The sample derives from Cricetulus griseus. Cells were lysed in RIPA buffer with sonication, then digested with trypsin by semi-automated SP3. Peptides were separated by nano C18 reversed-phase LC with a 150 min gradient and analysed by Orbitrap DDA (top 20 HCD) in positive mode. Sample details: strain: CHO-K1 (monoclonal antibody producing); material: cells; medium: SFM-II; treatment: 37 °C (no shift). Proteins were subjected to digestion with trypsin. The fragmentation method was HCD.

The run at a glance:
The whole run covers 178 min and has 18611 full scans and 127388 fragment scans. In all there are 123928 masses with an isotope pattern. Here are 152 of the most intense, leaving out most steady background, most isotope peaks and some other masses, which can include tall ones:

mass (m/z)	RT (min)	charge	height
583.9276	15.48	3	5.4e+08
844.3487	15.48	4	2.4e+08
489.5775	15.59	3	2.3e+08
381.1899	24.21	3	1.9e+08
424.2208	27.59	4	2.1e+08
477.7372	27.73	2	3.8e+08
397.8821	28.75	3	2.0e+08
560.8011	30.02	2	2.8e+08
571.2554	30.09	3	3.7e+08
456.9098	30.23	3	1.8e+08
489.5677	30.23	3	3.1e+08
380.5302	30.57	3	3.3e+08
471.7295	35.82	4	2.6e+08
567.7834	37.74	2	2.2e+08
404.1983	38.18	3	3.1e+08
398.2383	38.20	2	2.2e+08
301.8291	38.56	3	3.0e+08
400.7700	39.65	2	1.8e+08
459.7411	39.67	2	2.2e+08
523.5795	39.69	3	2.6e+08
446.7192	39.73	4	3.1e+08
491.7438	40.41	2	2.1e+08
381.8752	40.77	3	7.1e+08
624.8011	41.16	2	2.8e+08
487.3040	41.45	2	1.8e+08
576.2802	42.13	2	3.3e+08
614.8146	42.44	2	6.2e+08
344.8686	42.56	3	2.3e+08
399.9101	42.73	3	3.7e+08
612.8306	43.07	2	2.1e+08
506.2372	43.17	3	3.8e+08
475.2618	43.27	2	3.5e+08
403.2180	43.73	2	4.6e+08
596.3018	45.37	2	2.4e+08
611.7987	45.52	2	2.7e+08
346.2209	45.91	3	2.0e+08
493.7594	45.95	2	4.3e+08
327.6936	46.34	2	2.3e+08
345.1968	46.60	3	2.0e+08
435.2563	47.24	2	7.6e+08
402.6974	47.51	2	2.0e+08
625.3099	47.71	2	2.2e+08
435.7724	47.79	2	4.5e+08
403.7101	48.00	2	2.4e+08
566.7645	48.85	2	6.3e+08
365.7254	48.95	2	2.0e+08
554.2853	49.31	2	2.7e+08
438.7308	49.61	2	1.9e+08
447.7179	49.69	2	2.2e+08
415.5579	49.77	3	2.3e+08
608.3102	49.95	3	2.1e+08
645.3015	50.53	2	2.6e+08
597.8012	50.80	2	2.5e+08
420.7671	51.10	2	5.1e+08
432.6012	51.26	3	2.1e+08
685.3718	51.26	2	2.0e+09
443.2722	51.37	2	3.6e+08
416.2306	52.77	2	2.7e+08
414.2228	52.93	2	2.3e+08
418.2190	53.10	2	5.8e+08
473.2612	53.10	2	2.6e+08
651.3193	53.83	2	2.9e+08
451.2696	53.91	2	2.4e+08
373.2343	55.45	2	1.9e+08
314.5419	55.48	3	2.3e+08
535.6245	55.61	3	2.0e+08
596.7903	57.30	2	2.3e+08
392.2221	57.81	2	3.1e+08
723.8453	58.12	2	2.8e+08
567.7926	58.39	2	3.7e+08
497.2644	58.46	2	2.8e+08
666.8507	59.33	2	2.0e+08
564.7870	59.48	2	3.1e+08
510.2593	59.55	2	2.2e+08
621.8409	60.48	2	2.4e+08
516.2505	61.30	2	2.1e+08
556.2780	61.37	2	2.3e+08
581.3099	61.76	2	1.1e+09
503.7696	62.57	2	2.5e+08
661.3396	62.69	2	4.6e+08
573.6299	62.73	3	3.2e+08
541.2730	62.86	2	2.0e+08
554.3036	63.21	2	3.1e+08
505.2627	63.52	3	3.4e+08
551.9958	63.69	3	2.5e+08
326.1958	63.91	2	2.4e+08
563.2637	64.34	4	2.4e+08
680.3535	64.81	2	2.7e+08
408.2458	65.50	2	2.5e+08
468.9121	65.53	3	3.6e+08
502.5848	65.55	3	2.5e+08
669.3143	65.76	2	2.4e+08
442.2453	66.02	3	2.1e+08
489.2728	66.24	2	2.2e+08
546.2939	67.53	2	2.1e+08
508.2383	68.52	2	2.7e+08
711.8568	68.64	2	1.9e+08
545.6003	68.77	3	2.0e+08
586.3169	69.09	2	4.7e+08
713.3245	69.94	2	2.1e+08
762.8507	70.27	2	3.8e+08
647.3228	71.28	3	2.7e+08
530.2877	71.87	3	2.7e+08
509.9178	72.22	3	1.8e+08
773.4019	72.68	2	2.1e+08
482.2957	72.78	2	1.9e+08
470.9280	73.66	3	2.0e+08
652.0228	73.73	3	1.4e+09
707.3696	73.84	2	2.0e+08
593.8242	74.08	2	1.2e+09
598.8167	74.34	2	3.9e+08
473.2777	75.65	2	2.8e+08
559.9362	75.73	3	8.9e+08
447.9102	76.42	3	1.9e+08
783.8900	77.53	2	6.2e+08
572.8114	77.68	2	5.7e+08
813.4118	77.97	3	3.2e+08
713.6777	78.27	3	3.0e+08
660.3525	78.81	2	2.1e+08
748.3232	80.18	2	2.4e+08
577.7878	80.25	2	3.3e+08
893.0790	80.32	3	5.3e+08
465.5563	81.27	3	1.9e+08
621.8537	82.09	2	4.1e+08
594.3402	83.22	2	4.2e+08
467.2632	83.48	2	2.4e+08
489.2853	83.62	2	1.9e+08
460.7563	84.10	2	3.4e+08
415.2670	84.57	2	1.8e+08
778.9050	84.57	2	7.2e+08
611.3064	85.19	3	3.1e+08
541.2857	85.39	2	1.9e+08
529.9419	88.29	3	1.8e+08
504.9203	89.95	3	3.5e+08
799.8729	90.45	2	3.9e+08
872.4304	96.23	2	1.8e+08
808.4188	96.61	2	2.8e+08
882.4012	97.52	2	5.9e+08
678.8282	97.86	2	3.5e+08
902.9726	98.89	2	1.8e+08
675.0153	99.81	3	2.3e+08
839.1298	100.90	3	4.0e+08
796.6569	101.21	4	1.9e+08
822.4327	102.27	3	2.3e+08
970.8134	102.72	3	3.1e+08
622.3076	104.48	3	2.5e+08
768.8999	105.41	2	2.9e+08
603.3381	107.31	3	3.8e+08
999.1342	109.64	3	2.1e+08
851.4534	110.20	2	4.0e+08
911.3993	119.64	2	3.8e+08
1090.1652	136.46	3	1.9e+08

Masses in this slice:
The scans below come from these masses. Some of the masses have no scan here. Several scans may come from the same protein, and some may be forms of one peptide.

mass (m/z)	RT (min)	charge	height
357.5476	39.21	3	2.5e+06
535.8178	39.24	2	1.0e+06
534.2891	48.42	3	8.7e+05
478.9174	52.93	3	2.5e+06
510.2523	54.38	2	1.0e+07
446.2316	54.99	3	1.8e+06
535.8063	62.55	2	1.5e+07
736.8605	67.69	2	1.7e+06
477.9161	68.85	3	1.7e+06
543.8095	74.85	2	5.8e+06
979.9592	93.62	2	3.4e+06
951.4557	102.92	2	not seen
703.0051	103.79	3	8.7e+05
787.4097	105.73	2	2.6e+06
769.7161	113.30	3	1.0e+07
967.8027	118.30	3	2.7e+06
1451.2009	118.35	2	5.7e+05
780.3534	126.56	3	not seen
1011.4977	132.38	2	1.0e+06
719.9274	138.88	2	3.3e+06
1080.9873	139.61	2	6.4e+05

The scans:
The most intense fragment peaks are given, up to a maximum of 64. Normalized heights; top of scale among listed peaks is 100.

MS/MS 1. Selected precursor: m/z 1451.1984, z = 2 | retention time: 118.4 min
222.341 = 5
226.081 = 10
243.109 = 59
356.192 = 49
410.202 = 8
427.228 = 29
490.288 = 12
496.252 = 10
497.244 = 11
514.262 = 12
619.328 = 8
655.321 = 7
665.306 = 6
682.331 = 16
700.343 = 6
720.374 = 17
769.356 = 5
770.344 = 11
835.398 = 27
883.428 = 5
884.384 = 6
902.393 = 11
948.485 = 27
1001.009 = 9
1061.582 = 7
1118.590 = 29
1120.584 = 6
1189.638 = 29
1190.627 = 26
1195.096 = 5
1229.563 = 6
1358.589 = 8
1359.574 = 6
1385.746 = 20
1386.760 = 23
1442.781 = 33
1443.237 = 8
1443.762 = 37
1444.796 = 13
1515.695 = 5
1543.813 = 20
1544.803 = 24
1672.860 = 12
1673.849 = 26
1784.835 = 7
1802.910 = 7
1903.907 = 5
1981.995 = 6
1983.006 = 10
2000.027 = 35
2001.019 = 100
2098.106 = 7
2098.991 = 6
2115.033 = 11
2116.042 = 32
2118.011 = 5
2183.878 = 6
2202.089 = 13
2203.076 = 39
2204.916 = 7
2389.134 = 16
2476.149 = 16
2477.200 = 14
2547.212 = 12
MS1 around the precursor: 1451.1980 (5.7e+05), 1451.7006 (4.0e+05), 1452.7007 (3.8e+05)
Rank 1: NQLASWSDPTEETGPVAGILDTETLEK (confidence 99%)
Assignments:
y4: 490.29
y5: 619.33
y6: 720.37
y7: 835.40
y8: 948.49
y9: 1061.58
y10: 1118.59
y11: 1189.64
y13: 1385.75
y14: 1442.78
y15: 1543.81
y16: 1672.86
y19: 2000.03
y20: 2115.03
y21: 2202.09
b2: 243.11
b3: 356.19
b4: 427.23
b5: 514.26
b6: 700.34
b8: 902.39
b11: 1229.56
b12: 1358.59
y19-H2O: 1982.00
y19-NH3: 1983.01
b2-NH3: 226.08
b4-NH3: 410.20
b5-H2O: 496.25
b5-NH3: 497.24
b6-H2O: 682.33
b7-H2O: 769.36
b7-NH3: 770.34
b8-H2O: 884.38
y13 M+1: 1386.76

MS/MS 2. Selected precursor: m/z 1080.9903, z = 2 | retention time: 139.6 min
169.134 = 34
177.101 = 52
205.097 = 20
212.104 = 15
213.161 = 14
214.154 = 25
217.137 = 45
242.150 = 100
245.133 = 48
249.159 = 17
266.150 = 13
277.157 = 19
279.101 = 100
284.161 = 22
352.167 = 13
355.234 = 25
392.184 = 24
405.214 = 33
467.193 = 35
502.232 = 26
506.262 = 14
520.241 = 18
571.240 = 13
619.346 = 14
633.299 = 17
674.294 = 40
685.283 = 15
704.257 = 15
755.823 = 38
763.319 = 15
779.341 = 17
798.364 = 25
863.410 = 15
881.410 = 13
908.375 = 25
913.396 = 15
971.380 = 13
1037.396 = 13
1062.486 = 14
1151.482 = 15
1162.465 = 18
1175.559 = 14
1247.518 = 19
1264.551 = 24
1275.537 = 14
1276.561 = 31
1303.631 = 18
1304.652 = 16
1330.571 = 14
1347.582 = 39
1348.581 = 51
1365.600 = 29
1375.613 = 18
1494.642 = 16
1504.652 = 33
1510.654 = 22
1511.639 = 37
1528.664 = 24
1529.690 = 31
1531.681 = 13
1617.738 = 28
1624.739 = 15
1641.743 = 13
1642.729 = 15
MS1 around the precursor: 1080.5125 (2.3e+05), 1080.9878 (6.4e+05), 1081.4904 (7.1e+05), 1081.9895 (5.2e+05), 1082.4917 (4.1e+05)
Rank 1: GFFDPNTEENLTYLQLME (confidence 99%)
Assignments:
y2: 279.10
y3: 392.18
y4: 520.24
b2: 205.10
b3: 352.17
b4: 467.19
b7: 779.34
b8: 908.38
b11: 1264.55
b12: 1365.60
b13: 1528.66
b14: 1641.74
y4-H2O: 502.23
b11-NH3: 1247.52
b12-H2O: 1347.58
b12-NH3: 1348.58
b13-H2O: 1510.65
b13-NH3: 1511.64
a2: 177.10
internal-LQL: 355.23
internal-YLQ: 405.21
internal-TYLQ: 506.26
internal-PNTEE: 571.24
internal-PNTEEN: 685.28

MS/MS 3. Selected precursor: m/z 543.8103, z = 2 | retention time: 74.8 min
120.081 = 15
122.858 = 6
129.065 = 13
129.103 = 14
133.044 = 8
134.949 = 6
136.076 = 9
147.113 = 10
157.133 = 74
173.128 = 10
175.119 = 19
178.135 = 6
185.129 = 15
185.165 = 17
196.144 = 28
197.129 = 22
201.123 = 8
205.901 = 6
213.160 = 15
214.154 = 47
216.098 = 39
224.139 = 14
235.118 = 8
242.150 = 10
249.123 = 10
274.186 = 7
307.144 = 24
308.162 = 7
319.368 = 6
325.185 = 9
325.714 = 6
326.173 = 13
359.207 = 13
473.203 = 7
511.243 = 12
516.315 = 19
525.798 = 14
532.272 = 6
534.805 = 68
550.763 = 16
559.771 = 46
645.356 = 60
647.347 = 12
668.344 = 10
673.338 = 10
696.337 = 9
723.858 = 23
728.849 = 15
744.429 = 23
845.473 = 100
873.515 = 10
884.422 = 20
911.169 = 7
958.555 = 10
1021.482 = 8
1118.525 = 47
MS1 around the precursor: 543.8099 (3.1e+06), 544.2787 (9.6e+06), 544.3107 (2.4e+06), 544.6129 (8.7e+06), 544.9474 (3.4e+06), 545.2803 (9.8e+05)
Rank 1: QITVEELVR (confidence 99%)
Assignments:
y1: 175.12
y2: 274.19
y4: 516.32
y5: 645.36
y6: 744.43
y7: 845.47
y8: 958.56
b2: 242.15
b2-H2O: 224.14
b3-H2O: 325.19
b3-NH3: 326.17
a2: 214.15
prec-H2O²⁺: 534.81
Probably mixed in: ALTNLPHTDFTLC[Carbamidomethyl]K/3 at m/z 544.28, with y1 147.11, b2 185.13, y2 307.14, y5 668.34, y7 884.42, y8 1021.48, y9 1118.53

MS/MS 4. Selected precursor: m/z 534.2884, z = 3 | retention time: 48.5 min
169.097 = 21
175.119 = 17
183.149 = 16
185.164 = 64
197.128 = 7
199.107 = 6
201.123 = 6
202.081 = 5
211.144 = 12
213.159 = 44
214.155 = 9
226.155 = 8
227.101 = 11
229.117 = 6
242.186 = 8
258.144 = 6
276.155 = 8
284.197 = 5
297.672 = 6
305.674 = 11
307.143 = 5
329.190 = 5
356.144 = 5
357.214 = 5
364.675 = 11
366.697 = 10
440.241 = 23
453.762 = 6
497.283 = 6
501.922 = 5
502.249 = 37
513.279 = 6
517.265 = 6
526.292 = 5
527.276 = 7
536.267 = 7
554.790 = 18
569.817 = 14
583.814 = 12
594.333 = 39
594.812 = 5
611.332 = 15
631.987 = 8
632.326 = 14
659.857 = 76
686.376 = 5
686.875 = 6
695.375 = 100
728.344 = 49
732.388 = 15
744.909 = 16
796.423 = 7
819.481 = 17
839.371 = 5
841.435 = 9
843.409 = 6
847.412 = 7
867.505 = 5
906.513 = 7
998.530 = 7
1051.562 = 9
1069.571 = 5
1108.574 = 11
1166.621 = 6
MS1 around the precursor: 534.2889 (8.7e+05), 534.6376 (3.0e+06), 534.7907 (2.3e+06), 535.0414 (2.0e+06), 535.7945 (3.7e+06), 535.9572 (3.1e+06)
Rank 1: QIATGGIIDPVHSHR (confidence 40%)
Assignments:
y1: 175.12
y4: 536.27
y6: 732.39
y6²⁺: 366.70
y7: 847.41
a2: 214.16

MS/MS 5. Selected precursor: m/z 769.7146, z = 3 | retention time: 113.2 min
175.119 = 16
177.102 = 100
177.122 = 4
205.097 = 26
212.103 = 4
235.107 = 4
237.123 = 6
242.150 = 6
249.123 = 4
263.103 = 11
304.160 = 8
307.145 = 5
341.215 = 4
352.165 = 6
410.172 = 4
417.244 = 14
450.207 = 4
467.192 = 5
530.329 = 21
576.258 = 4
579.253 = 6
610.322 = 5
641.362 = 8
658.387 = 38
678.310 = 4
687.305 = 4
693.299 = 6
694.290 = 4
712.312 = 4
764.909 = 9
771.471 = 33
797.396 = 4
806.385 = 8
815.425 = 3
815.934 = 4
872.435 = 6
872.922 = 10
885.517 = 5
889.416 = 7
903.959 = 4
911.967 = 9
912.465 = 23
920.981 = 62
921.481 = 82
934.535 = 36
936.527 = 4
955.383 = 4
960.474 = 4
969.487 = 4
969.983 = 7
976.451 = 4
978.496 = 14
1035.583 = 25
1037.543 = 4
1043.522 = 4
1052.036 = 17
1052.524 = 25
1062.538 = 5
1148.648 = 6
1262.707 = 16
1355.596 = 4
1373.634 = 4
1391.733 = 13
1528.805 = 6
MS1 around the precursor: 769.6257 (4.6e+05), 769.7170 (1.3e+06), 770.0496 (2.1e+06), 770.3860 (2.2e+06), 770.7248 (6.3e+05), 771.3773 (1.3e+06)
Rank 1: GFFDPNTHENLTYLQLLER (confidence 99%)
Assignments:
y1: 175.12
y2: 304.16
y3: 417.24
y4: 530.33
y5: 658.39
y6: 771.47
y7: 934.54
y8: 1035.58
y10: 1262.71
y12: 1528.81
y12²⁺: 764.91
y13²⁺: 815.43
y15²⁺: 920.98
y16²⁺: 978.50
y17²⁺: 1052.04
b2: 205.10
b3: 352.17
b4: 467.19
b12²⁺: 687.31
b15²⁺: 889.42
y5-NH3: 641.36
y15-H2O²⁺: 911.97
y15-NH3²⁺: 912.47
y16-H2O²⁺: 969.49
y16-NH3²⁺: 969.98
y17-NH3²⁺: 1043.52
b12-H2O: 1355.60
b12-H2O²⁺: 678.31
a2: 177.10
internal-PN: 212.10
internal-FD-CO: 235.11
internal-LQ: 242.15
internal-FD: 263.10
internal-FFD: 410.17
internal-PNTH: 450.21
internal-PNTHE: 579.25
internal-PNTHEN: 693.30
y13²⁺ M+1: 815.93
y15²⁺ M+1: 921.48

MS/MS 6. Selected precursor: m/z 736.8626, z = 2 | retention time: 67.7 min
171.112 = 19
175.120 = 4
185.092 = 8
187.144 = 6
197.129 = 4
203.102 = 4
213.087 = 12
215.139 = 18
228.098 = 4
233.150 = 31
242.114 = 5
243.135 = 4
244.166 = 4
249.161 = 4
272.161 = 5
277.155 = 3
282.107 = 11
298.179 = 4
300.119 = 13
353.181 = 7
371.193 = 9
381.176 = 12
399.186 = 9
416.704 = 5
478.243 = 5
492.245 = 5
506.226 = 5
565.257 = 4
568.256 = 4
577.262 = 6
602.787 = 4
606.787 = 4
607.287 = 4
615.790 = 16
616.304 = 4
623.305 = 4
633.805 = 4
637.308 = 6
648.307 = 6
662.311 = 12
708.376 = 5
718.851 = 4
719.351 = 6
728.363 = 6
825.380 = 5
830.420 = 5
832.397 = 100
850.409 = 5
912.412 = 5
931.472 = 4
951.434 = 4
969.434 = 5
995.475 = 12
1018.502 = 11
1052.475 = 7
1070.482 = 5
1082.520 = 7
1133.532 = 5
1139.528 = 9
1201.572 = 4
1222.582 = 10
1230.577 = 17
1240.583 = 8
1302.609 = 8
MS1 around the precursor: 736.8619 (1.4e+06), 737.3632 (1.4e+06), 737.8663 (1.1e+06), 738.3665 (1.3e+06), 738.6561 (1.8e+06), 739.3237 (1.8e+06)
Rank 1: AVTGYKDPYSGTTI (confidence 99%)
Assignments:
y2: 233.15
y5: 478.24
y11: 1201.57
y12: 1302.61
b2: 171.11
b3: 272.16
b5: 492.25
b9: 995.48
b10: 1082.52
b11: 1139.53
b12: 1240.58
y2-H2O: 215.14
y6-H2O: 623.31
b12-H2O: 1222.58
b13-H2O²⁺: 662.31
a3: 244.17
prec-NH3²⁺: 728.36
internal-PYSGT: 506.23

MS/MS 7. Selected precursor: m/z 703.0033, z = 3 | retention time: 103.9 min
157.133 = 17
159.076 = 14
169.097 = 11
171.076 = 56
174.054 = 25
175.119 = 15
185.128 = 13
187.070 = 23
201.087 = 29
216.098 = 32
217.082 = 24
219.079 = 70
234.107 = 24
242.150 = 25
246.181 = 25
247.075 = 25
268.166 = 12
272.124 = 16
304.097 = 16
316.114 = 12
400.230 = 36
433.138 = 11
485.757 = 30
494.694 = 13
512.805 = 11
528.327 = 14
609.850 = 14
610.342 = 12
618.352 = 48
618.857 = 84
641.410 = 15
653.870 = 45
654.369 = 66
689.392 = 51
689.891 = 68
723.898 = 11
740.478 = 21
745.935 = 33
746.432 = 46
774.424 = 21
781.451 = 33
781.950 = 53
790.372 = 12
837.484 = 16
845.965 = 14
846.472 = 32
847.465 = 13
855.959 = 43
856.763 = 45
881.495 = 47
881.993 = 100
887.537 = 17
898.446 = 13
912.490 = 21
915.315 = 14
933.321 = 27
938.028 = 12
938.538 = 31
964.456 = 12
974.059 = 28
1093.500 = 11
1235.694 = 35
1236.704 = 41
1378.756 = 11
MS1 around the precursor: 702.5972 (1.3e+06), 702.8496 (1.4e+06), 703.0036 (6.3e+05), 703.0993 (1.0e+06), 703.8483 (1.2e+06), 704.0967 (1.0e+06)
Rank 1: unknown

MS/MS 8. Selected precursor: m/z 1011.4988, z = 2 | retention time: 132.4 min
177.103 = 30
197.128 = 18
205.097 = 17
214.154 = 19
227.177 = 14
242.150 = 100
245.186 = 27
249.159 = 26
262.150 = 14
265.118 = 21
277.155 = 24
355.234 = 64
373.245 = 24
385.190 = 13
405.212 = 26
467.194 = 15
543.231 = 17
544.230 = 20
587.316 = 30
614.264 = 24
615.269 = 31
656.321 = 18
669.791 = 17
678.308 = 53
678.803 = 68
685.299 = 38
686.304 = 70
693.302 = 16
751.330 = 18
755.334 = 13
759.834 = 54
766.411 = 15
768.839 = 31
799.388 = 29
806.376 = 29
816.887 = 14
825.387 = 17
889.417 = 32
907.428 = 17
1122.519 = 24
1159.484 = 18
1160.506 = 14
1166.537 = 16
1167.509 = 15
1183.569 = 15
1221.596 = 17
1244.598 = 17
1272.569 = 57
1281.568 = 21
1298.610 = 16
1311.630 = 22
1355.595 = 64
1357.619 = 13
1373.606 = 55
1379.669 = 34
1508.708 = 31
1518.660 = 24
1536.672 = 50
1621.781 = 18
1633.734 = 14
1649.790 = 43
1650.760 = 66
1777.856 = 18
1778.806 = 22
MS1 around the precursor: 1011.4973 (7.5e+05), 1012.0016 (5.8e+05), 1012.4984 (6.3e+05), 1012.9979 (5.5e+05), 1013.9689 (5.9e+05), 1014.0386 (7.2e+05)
Compared with scan 5, the neutral mass is about 285.14 Da lighter. The peaks in common include that scan's b2, b4 and b15²⁺. Moved by the same mass: scan 5's y4 to 245.19 (y2 here), y5 to 373.25 (y3 here).
Rank 1: GFFDPNTHENLTYLQLL (confidence 99%)
Assignments:
y2: 245.19
y3: 373.25
b2: 205.10
b4: 467.19
b10: 1159.48
b11: 1272.57
b12: 1373.61
b13: 1536.67
b13²⁺: 768.84
b14: 1649.79
b14²⁺: 825.39
b15²⁺: 889.42
y2-H2O: 227.18
y3-H2O: 355.23
b12-H2O: 1355.60
b12-H2O²⁺: 678.31
b12-NH3²⁺: 678.80
b13-H2O: 1518.66
b13-H2O²⁺: 759.83
a2: 177.10
internal-YLQ: 405.21

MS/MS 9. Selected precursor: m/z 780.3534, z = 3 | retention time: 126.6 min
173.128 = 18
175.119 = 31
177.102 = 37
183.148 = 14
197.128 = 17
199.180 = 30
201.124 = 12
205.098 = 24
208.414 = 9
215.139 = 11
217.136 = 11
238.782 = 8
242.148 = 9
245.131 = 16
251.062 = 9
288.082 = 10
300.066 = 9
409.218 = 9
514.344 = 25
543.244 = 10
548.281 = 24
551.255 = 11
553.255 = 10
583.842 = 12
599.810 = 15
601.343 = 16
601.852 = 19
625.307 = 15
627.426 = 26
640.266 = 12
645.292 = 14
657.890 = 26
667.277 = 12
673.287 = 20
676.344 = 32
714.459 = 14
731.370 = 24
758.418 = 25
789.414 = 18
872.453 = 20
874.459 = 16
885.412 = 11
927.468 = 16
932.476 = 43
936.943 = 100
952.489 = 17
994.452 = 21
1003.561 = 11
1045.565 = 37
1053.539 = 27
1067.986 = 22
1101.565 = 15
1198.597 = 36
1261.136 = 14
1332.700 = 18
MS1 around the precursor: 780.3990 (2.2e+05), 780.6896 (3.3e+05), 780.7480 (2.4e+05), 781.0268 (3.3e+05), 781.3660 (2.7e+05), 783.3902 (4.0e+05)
Rank 1: GFFDPNTEENLTYLQLMER with a sodium ion in place of a proton (+21.982 Da); the site is not settled (confidence 90%)
Assignments:
y1: 175.12
y4: 548.28
y5: 676.34
y7: 952.49
y8: 1053.54
y15²⁺: 936.94
y16²⁺: 994.45
y17²⁺: 1067.99
b2: 205.10
a2: 177.10

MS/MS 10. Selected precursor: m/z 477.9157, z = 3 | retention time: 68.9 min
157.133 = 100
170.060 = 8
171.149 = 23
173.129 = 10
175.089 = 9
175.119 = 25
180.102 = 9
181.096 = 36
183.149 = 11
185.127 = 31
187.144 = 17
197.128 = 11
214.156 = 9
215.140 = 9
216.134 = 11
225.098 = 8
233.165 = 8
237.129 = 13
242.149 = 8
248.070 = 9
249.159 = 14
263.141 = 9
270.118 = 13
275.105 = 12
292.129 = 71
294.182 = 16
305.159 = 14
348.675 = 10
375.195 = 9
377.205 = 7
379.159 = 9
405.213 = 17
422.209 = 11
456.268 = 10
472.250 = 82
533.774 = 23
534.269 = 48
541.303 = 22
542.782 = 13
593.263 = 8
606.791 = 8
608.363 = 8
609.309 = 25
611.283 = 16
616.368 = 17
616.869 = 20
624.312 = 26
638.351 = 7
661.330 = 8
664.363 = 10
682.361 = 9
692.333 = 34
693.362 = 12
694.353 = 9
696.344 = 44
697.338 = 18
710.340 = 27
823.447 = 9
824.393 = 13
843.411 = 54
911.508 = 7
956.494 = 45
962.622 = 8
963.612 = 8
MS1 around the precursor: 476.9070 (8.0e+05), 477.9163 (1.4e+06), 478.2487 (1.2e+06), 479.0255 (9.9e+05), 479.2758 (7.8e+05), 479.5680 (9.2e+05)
Rank 1: ALYQLFSHPAER (confidence 99%)
Assignments:
y1: 175.12
y3: 375.20
y4: 472.25
y5: 609.31
y5²⁺: 305.16
y6: 696.34
y6²⁺: 348.68
y7: 843.41
y7²⁺: 422.21
y8: 956.49
y9²⁺: 542.78
y10²⁺: 624.31
b2: 185.13
y9-H2O²⁺: 533.77
y9-NH3²⁺: 534.27
a2: 157.13
internal-QL-CO: 214.16
internal-SH: 225.10
internal-QL: 242.15
internal-YQ: 292.13
internal-LYQ: 405.21

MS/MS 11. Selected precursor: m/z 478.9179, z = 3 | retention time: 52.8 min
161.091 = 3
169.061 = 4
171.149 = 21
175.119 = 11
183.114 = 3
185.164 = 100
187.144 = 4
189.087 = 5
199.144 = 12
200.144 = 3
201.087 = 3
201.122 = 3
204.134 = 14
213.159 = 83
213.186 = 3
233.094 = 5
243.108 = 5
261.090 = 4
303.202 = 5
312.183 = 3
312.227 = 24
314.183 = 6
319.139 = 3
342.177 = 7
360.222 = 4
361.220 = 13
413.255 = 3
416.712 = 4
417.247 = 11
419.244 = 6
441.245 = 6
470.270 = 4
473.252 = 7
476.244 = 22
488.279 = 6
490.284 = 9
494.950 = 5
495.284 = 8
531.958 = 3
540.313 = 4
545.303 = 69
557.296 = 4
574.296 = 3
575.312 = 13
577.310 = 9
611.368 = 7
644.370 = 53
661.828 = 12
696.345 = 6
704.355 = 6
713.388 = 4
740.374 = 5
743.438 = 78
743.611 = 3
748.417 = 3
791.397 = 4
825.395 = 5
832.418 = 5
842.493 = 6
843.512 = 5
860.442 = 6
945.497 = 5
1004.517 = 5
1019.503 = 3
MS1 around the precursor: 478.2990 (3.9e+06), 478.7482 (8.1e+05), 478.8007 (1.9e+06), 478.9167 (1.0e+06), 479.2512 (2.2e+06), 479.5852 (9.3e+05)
Rank 1: TSVKDLSEVDSVR (confidence 99%)
Assignments:
y1: 175.12
y3: 361.22
y4: 476.24
y5: 575.31
y6: 704.36
y7: 791.40
y9: 1019.50
y10²⁺: 574.30
b2: 189.09
b6: 644.37
b8: 860.44
y5-H2O: 557.30
b7-H2O: 713.39
a2: 161.09
prec-NH3³⁺: 473.25
Probably mixed in: LVVVGAGGVGK/2 at m/z 478.30, with y2 204.13, b2 213.16, y3 303.20, b3 312.23, y4 360.22, y5 417.25, y6 488.28, y7 545.30, y9 743.44

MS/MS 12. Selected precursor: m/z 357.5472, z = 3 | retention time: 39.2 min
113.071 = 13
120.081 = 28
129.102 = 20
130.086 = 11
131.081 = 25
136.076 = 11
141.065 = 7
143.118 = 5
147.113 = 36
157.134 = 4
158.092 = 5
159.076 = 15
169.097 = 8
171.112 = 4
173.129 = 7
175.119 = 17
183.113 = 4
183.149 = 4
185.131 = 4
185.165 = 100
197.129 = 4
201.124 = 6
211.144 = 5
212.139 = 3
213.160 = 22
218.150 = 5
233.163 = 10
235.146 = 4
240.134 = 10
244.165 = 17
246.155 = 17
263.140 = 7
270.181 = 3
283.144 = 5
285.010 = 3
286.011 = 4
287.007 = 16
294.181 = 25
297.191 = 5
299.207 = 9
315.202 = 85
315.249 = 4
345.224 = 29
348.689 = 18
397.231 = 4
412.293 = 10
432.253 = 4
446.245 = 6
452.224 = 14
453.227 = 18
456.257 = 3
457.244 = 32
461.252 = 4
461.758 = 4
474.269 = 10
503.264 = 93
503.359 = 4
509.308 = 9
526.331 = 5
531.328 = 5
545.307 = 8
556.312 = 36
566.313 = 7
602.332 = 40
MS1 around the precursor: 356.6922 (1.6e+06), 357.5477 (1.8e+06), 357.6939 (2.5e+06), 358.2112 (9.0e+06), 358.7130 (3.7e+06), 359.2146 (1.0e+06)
Rank 1: KGLLNAEVAR (confidence 99%)
Assignments:
y1: 175.12
y2: 246.16
y3: 345.22
y4: 474.27
y5: 545.31
b3: 299.21
b4: 412.29
b5: 526.33
y1-NH3: 158.09
y4-H2O: 456.26
y4-NH3: 457.24
b2-NH3: 169.10
b5-NH3: 509.31
Probably mixed in: LVGMPAK/2 at m/z 358.21, with y1 147.11, b2 213.16, y2 218.15, b3 270.18, y3 315.20, y4 446.25, y5 503.26, y6 602.33

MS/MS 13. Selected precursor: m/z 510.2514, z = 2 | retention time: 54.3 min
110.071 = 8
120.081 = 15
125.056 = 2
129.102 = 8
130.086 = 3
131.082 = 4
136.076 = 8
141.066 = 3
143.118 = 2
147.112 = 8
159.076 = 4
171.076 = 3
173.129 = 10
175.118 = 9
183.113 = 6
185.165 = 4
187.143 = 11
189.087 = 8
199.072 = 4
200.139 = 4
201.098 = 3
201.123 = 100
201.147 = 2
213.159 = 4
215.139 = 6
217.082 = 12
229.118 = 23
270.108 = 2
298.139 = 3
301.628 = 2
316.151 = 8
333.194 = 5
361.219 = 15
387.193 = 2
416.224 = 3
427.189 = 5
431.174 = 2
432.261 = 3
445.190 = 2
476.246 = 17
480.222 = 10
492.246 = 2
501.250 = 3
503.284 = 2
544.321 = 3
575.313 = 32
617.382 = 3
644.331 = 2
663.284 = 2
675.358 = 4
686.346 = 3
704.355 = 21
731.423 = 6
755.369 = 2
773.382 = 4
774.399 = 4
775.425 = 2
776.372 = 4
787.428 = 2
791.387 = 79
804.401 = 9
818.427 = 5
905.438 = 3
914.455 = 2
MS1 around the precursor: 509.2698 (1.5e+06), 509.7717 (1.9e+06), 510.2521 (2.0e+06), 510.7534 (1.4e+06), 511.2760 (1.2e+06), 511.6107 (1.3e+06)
Against scan 11, the neutral mass is about 415.24 Da lighter. Recurring here: scan 11's y1, y3, y4, y5, y6 and y7. Shifted by that mass: scan 11's b8 to 445.19 (b4 here).
Rank 1: DLSEVDSVR (confidence 99%)
Assignments:
y1: 175.12
y3: 361.22
y4: 476.25
y5: 575.31
y6: 704.36
y7: 791.39
b2: 229.12
b3: 316.15
b4: 445.19
y6-H2O: 686.35
y7-H2O: 773.38
y7-H2O²⁺: 387.19
b3-H2O: 298.14
a2: 201.12
prec-H2O²⁺: 501.25
internal-SE-CO: 189.09
internal-SE-H2O: 199.07
internal-SE: 217.08
internal-SEVD: 431.17

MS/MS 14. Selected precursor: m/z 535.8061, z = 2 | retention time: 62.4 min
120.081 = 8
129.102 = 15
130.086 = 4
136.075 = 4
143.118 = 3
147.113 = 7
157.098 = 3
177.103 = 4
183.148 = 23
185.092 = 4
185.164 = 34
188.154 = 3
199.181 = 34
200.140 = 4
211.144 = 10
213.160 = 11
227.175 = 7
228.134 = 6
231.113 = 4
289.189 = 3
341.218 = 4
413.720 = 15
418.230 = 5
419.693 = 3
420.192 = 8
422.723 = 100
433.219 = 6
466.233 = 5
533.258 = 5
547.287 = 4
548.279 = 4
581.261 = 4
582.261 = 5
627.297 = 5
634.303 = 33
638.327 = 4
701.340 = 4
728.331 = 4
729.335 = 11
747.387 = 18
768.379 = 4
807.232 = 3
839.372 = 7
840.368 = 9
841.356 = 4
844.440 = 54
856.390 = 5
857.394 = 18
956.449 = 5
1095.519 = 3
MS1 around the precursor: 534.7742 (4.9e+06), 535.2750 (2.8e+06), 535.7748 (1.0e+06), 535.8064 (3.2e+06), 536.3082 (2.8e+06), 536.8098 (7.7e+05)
Rank 1: LLPLTDEAAK (confidence 99%)
Assignments:
y1: 147.11
y3: 289.19
y4: 418.23
y5: 533.26
y6: 634.30
y7: 747.39
y8: 844.44
y8²⁺: 422.72
b2: 227.18
y1-H2O: 129.10
y1-NH3: 130.09
y2-H2O: 200.14
y8-H2O²⁺: 413.72
a2: 199.18
internal-LP-CO: 183.15
internal-LP: 211.14
internal-PLTDEA: 627.30
Probably mixed in: LVQFDTSMK/2 at m/z 534.77, with b2 213.16, b3 341.22, y4 466.23, y5 581.26, y6 728.33, y7 856.39

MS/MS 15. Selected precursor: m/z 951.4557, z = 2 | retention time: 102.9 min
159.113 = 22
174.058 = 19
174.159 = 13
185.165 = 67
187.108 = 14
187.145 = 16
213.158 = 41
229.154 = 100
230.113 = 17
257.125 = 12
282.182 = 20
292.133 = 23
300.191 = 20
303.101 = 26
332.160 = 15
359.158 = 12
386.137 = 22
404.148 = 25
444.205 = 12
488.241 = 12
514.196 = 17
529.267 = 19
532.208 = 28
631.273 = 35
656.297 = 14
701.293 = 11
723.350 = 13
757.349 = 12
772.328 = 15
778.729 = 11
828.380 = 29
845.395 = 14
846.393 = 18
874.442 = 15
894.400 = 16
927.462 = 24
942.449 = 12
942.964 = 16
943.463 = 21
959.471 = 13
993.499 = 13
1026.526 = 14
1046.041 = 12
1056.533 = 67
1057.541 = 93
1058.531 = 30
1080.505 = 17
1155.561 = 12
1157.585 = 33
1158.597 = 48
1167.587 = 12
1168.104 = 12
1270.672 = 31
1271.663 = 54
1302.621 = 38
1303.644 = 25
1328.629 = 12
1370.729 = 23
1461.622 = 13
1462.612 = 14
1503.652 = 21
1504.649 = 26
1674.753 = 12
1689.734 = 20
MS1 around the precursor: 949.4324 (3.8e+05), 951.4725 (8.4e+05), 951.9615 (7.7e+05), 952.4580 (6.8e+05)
Rank 1: IVSVGDDQEIHVYDCPI (confidence 65%)
Assignments:
y2: 229.15
y3: 332.16
y7: 846.39
y8: 959.47
y13: 1503.65
y15: 1689.73
b2: 213.16
b3: 300.19
b10: 1056.53
y7-H2O: 828.38
b3-H2O: 282.18
a2: 185.17
prec-H2O²⁺: 942.45
internal-SVGD: 359.16
y13 M+1: 1504.65

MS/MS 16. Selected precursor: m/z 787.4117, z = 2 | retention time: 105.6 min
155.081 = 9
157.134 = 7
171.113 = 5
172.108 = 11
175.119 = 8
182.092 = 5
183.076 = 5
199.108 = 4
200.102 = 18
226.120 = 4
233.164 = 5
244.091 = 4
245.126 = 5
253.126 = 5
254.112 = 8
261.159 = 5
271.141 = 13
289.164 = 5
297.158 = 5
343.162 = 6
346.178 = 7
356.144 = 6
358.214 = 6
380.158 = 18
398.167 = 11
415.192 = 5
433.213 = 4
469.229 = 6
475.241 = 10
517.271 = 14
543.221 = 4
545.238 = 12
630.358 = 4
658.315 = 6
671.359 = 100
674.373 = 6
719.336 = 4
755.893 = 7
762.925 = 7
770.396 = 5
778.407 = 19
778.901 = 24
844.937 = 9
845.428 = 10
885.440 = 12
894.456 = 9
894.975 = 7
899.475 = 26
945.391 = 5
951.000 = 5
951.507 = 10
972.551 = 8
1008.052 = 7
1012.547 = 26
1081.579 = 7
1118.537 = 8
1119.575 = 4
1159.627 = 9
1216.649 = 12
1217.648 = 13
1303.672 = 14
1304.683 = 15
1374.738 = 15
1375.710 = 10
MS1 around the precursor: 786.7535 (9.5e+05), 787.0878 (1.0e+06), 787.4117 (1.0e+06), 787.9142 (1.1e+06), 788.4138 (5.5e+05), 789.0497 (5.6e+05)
Rank 1: QAASGFLLDPVWNR (confidence 99%)
Assignments:
y1: 175.12
y2: 289.16
y3: 475.24
y5: 671.36
y7: 899.48
y8: 1012.55
y9: 1159.63
y10: 1216.65
y11: 1303.67
b2: 200.10
b3: 271.14
b5: 415.19
b2-H2O: 182.09
b2-NH3: 183.08
b3-H2O: 253.13
b3-NH3: 254.11
b5-NH3: 398.17
b6-NH3: 545.24
b7-NH3: 658.32
b9-H2O: 885.44
b11-H2O: 1081.58
a2: 172.11
prec-H2O²⁺: 778.41
prec-NH3²⁺: 778.90
internal-FL-CO: 233.16
internal-FL: 261.16
y10 M+1: 1217.65
y11 M+1: 1304.68

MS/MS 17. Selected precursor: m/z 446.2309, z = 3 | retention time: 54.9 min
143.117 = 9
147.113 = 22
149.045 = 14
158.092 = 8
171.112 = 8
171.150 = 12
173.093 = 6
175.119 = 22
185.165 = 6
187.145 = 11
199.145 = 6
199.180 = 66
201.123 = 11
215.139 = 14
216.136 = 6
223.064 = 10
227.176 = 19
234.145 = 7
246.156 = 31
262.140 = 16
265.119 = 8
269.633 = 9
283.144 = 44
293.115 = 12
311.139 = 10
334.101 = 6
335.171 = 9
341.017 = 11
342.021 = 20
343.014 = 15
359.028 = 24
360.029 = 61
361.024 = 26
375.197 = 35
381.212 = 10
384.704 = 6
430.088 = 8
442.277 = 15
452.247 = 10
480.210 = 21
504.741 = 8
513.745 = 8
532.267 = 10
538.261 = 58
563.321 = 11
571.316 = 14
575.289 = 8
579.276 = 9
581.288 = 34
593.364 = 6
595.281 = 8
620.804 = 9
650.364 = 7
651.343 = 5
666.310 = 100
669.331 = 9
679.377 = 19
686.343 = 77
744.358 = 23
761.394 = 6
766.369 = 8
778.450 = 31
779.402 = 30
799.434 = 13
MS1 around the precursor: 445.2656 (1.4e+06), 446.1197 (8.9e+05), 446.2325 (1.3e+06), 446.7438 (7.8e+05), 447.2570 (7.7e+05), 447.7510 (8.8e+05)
Rank 1: RLTAEDLYEAR (confidence 99%)
Assignments:
y1: 175.12
y2: 246.16
y3: 375.20
y4: 538.26
y4²⁺: 269.63
y5: 651.34
y6: 766.37
b4: 442.28
b5: 571.32
b6: 686.34
b7: 799.43
y1-NH3: 158.09

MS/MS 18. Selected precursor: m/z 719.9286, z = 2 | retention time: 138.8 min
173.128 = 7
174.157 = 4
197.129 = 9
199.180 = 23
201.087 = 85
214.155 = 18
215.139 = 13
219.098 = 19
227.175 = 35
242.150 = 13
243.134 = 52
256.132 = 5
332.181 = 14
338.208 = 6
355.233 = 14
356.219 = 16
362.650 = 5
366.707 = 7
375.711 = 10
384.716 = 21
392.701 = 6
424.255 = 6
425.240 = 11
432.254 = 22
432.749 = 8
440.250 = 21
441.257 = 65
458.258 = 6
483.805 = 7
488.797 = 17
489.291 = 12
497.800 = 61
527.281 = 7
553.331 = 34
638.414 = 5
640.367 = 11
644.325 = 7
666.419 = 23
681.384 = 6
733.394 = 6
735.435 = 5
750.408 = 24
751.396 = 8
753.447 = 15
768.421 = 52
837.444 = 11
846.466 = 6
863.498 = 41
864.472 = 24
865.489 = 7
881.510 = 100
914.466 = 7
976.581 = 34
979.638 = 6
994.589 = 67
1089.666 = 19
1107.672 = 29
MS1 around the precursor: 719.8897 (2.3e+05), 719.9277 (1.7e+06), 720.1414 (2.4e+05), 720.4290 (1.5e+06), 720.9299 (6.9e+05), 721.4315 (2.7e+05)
Rank 1: QLLSPGTALILLEA (confidence 99%)
Assignments:
y2: 219.10
y3: 332.18
b2: 242.15
b3: 355.23
b8: 768.42
b9: 881.51
b10: 994.59
b11: 1107.67
y2-H2O: 201.09
b3-NH3: 338.21
b4-H2O: 424.26
b4-NH3: 425.24
b8-H2O: 750.41
b8-NH3: 751.40
b9-H2O: 863.50
b9-NH3: 864.47
b10-H2O: 976.58
b11-H2O: 1089.67
a2: 214.16
internal-LL-CO: 199.18
internal-LE-CO: 215.14
internal-LL: 227.18
internal-LE: 243.13
internal-LLE: 356.22
internal-PGTAL: 440.25
internal-PGTALI: 553.33

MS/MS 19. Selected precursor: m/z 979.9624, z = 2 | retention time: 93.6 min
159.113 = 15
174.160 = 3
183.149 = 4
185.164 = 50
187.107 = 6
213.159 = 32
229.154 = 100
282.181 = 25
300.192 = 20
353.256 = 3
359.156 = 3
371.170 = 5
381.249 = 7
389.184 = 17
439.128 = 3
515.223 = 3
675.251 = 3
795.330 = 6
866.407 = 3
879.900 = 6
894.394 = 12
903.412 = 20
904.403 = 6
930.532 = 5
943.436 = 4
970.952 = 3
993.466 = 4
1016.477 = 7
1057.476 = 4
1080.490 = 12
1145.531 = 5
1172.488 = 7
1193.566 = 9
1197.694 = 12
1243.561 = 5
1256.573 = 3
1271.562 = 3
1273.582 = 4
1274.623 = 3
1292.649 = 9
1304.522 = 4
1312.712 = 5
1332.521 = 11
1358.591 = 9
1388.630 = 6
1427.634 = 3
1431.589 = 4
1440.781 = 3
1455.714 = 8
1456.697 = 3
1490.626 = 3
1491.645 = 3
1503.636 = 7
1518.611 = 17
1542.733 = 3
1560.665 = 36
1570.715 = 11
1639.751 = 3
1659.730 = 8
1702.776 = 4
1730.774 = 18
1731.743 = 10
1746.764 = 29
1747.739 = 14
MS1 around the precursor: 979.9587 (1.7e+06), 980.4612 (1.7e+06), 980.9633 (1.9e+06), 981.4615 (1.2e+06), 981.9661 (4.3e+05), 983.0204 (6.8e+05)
Rank 1: IVSVGDDQEIHVYDC[Carbamidomethyl]PI (confidence 99%)
Assignments:
y2: 229.15
y3: 389.18
y7: 903.41
y8: 1016.48
y9: 1145.53
y10: 1273.58
y11: 1388.63
y12: 1503.64
y13: 1560.67
y14: 1659.73
y15: 1746.76
b2: 213.16
b3: 300.19
b9: 943.44
b11: 1193.57
b12: 1292.65
b13: 1455.71
b15: 1730.77
y10-NH3: 1256.57
b3-H2O: 282.18
b4-H2O: 381.25
b12-H2O: 1274.62
a2: 185.16
a15: 1702.78
prec-H2O²⁺: 970.95
internal-VS-CO: 159.11
internal-VS: 187.11
internal-SVGD: 359.16
internal-YDC[Carbamidomethyl]: 439.13
internal-HVYD: 515.22

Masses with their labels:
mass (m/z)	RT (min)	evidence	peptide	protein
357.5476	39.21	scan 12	KGLLNAEVAR	Plectin (A0A8C2MMF7)
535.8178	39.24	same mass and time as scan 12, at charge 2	KGLLNAEVAR	Plectin (A0A8C2MMF7)
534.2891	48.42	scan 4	QIATGGIIDPVHSHR (only a guess)	Plectin (A0A8C2MMF7), if the peptide is right
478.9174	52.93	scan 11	TSVKDLSEVDSVR	Plectin (A0A8C2MMF7)
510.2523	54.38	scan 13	DLSEVDSVR	Plectin (A0A8C2MMF7)
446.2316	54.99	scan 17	RLTAEDLYEAR	Plectin (A0A8C2MMF7)
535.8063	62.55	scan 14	LLPLTDEAAK	Plectin (A0A8C2MMF7)
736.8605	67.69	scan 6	AVTGYKDPYSGTTI	Plectin (A0A8C2MMF7)
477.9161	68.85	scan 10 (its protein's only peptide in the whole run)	ALYQLFSHPAER	Tmem231 (rests on one peptide)
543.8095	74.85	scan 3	QITVEELVR	Plectin (A0A8C2MMF7)
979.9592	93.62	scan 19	IVSVGDDQEIHVYDC[Carbamidomethyl]PI	Superkiller complex protein 8 (A0A061I8X0)
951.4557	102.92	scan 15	IVSVGDDQEIHVYDCPI (uncertain)	Superkiller complex protein 8 (A0A061I8X0), if the peptide is right
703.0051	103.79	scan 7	unknown	-
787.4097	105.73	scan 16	QAASGFLLDPVWNR	Plectin (A0A8C2MMF7)
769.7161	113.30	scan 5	GFFDPNTHENLTYLQLLER	Plectin (A0A8C2MMF7)
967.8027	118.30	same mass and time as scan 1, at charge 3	NQLASWSDPTEETGPVAGILDTETLEK	Plectin (A0A8C2MMF7)
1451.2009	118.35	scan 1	NQLASWSDPTEETGPVAGILDTETLEK	Plectin (A0A8C2MMF7)
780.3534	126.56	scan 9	GFFDPNTEENLTYLQLMER with a sodium ion in place of a proton (+21.982 Da) (unlocalised)	Plectin (A0A8C2MMF7)
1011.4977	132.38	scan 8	GFFDPNTHENLTYLQLL	Plectin (A0A8C2MMF7)
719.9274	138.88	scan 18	QLLSPGTALILLEA	Plectin (A0A8C2MMF7)
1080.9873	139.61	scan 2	GFFDPNTEENLTYLQLME	Plectin (A0A8C2MMF7)

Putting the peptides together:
- Scans 1, 2, 3, 5, 6, 8, 9, 11, 12, 13, 14, 16, 17 and 18: 14 peptides of Plectin (LOC113834516, A0A8C2MMF7). These scans cover residues 2864-2891, 2997-3015, 3026-3035, 3481-3493, 3577-3590, 3791-3801, 3857-3866, 4036-4044, 4234-4252 and 4410-4436 of its 4692 residues. Scan 4 may belong here too.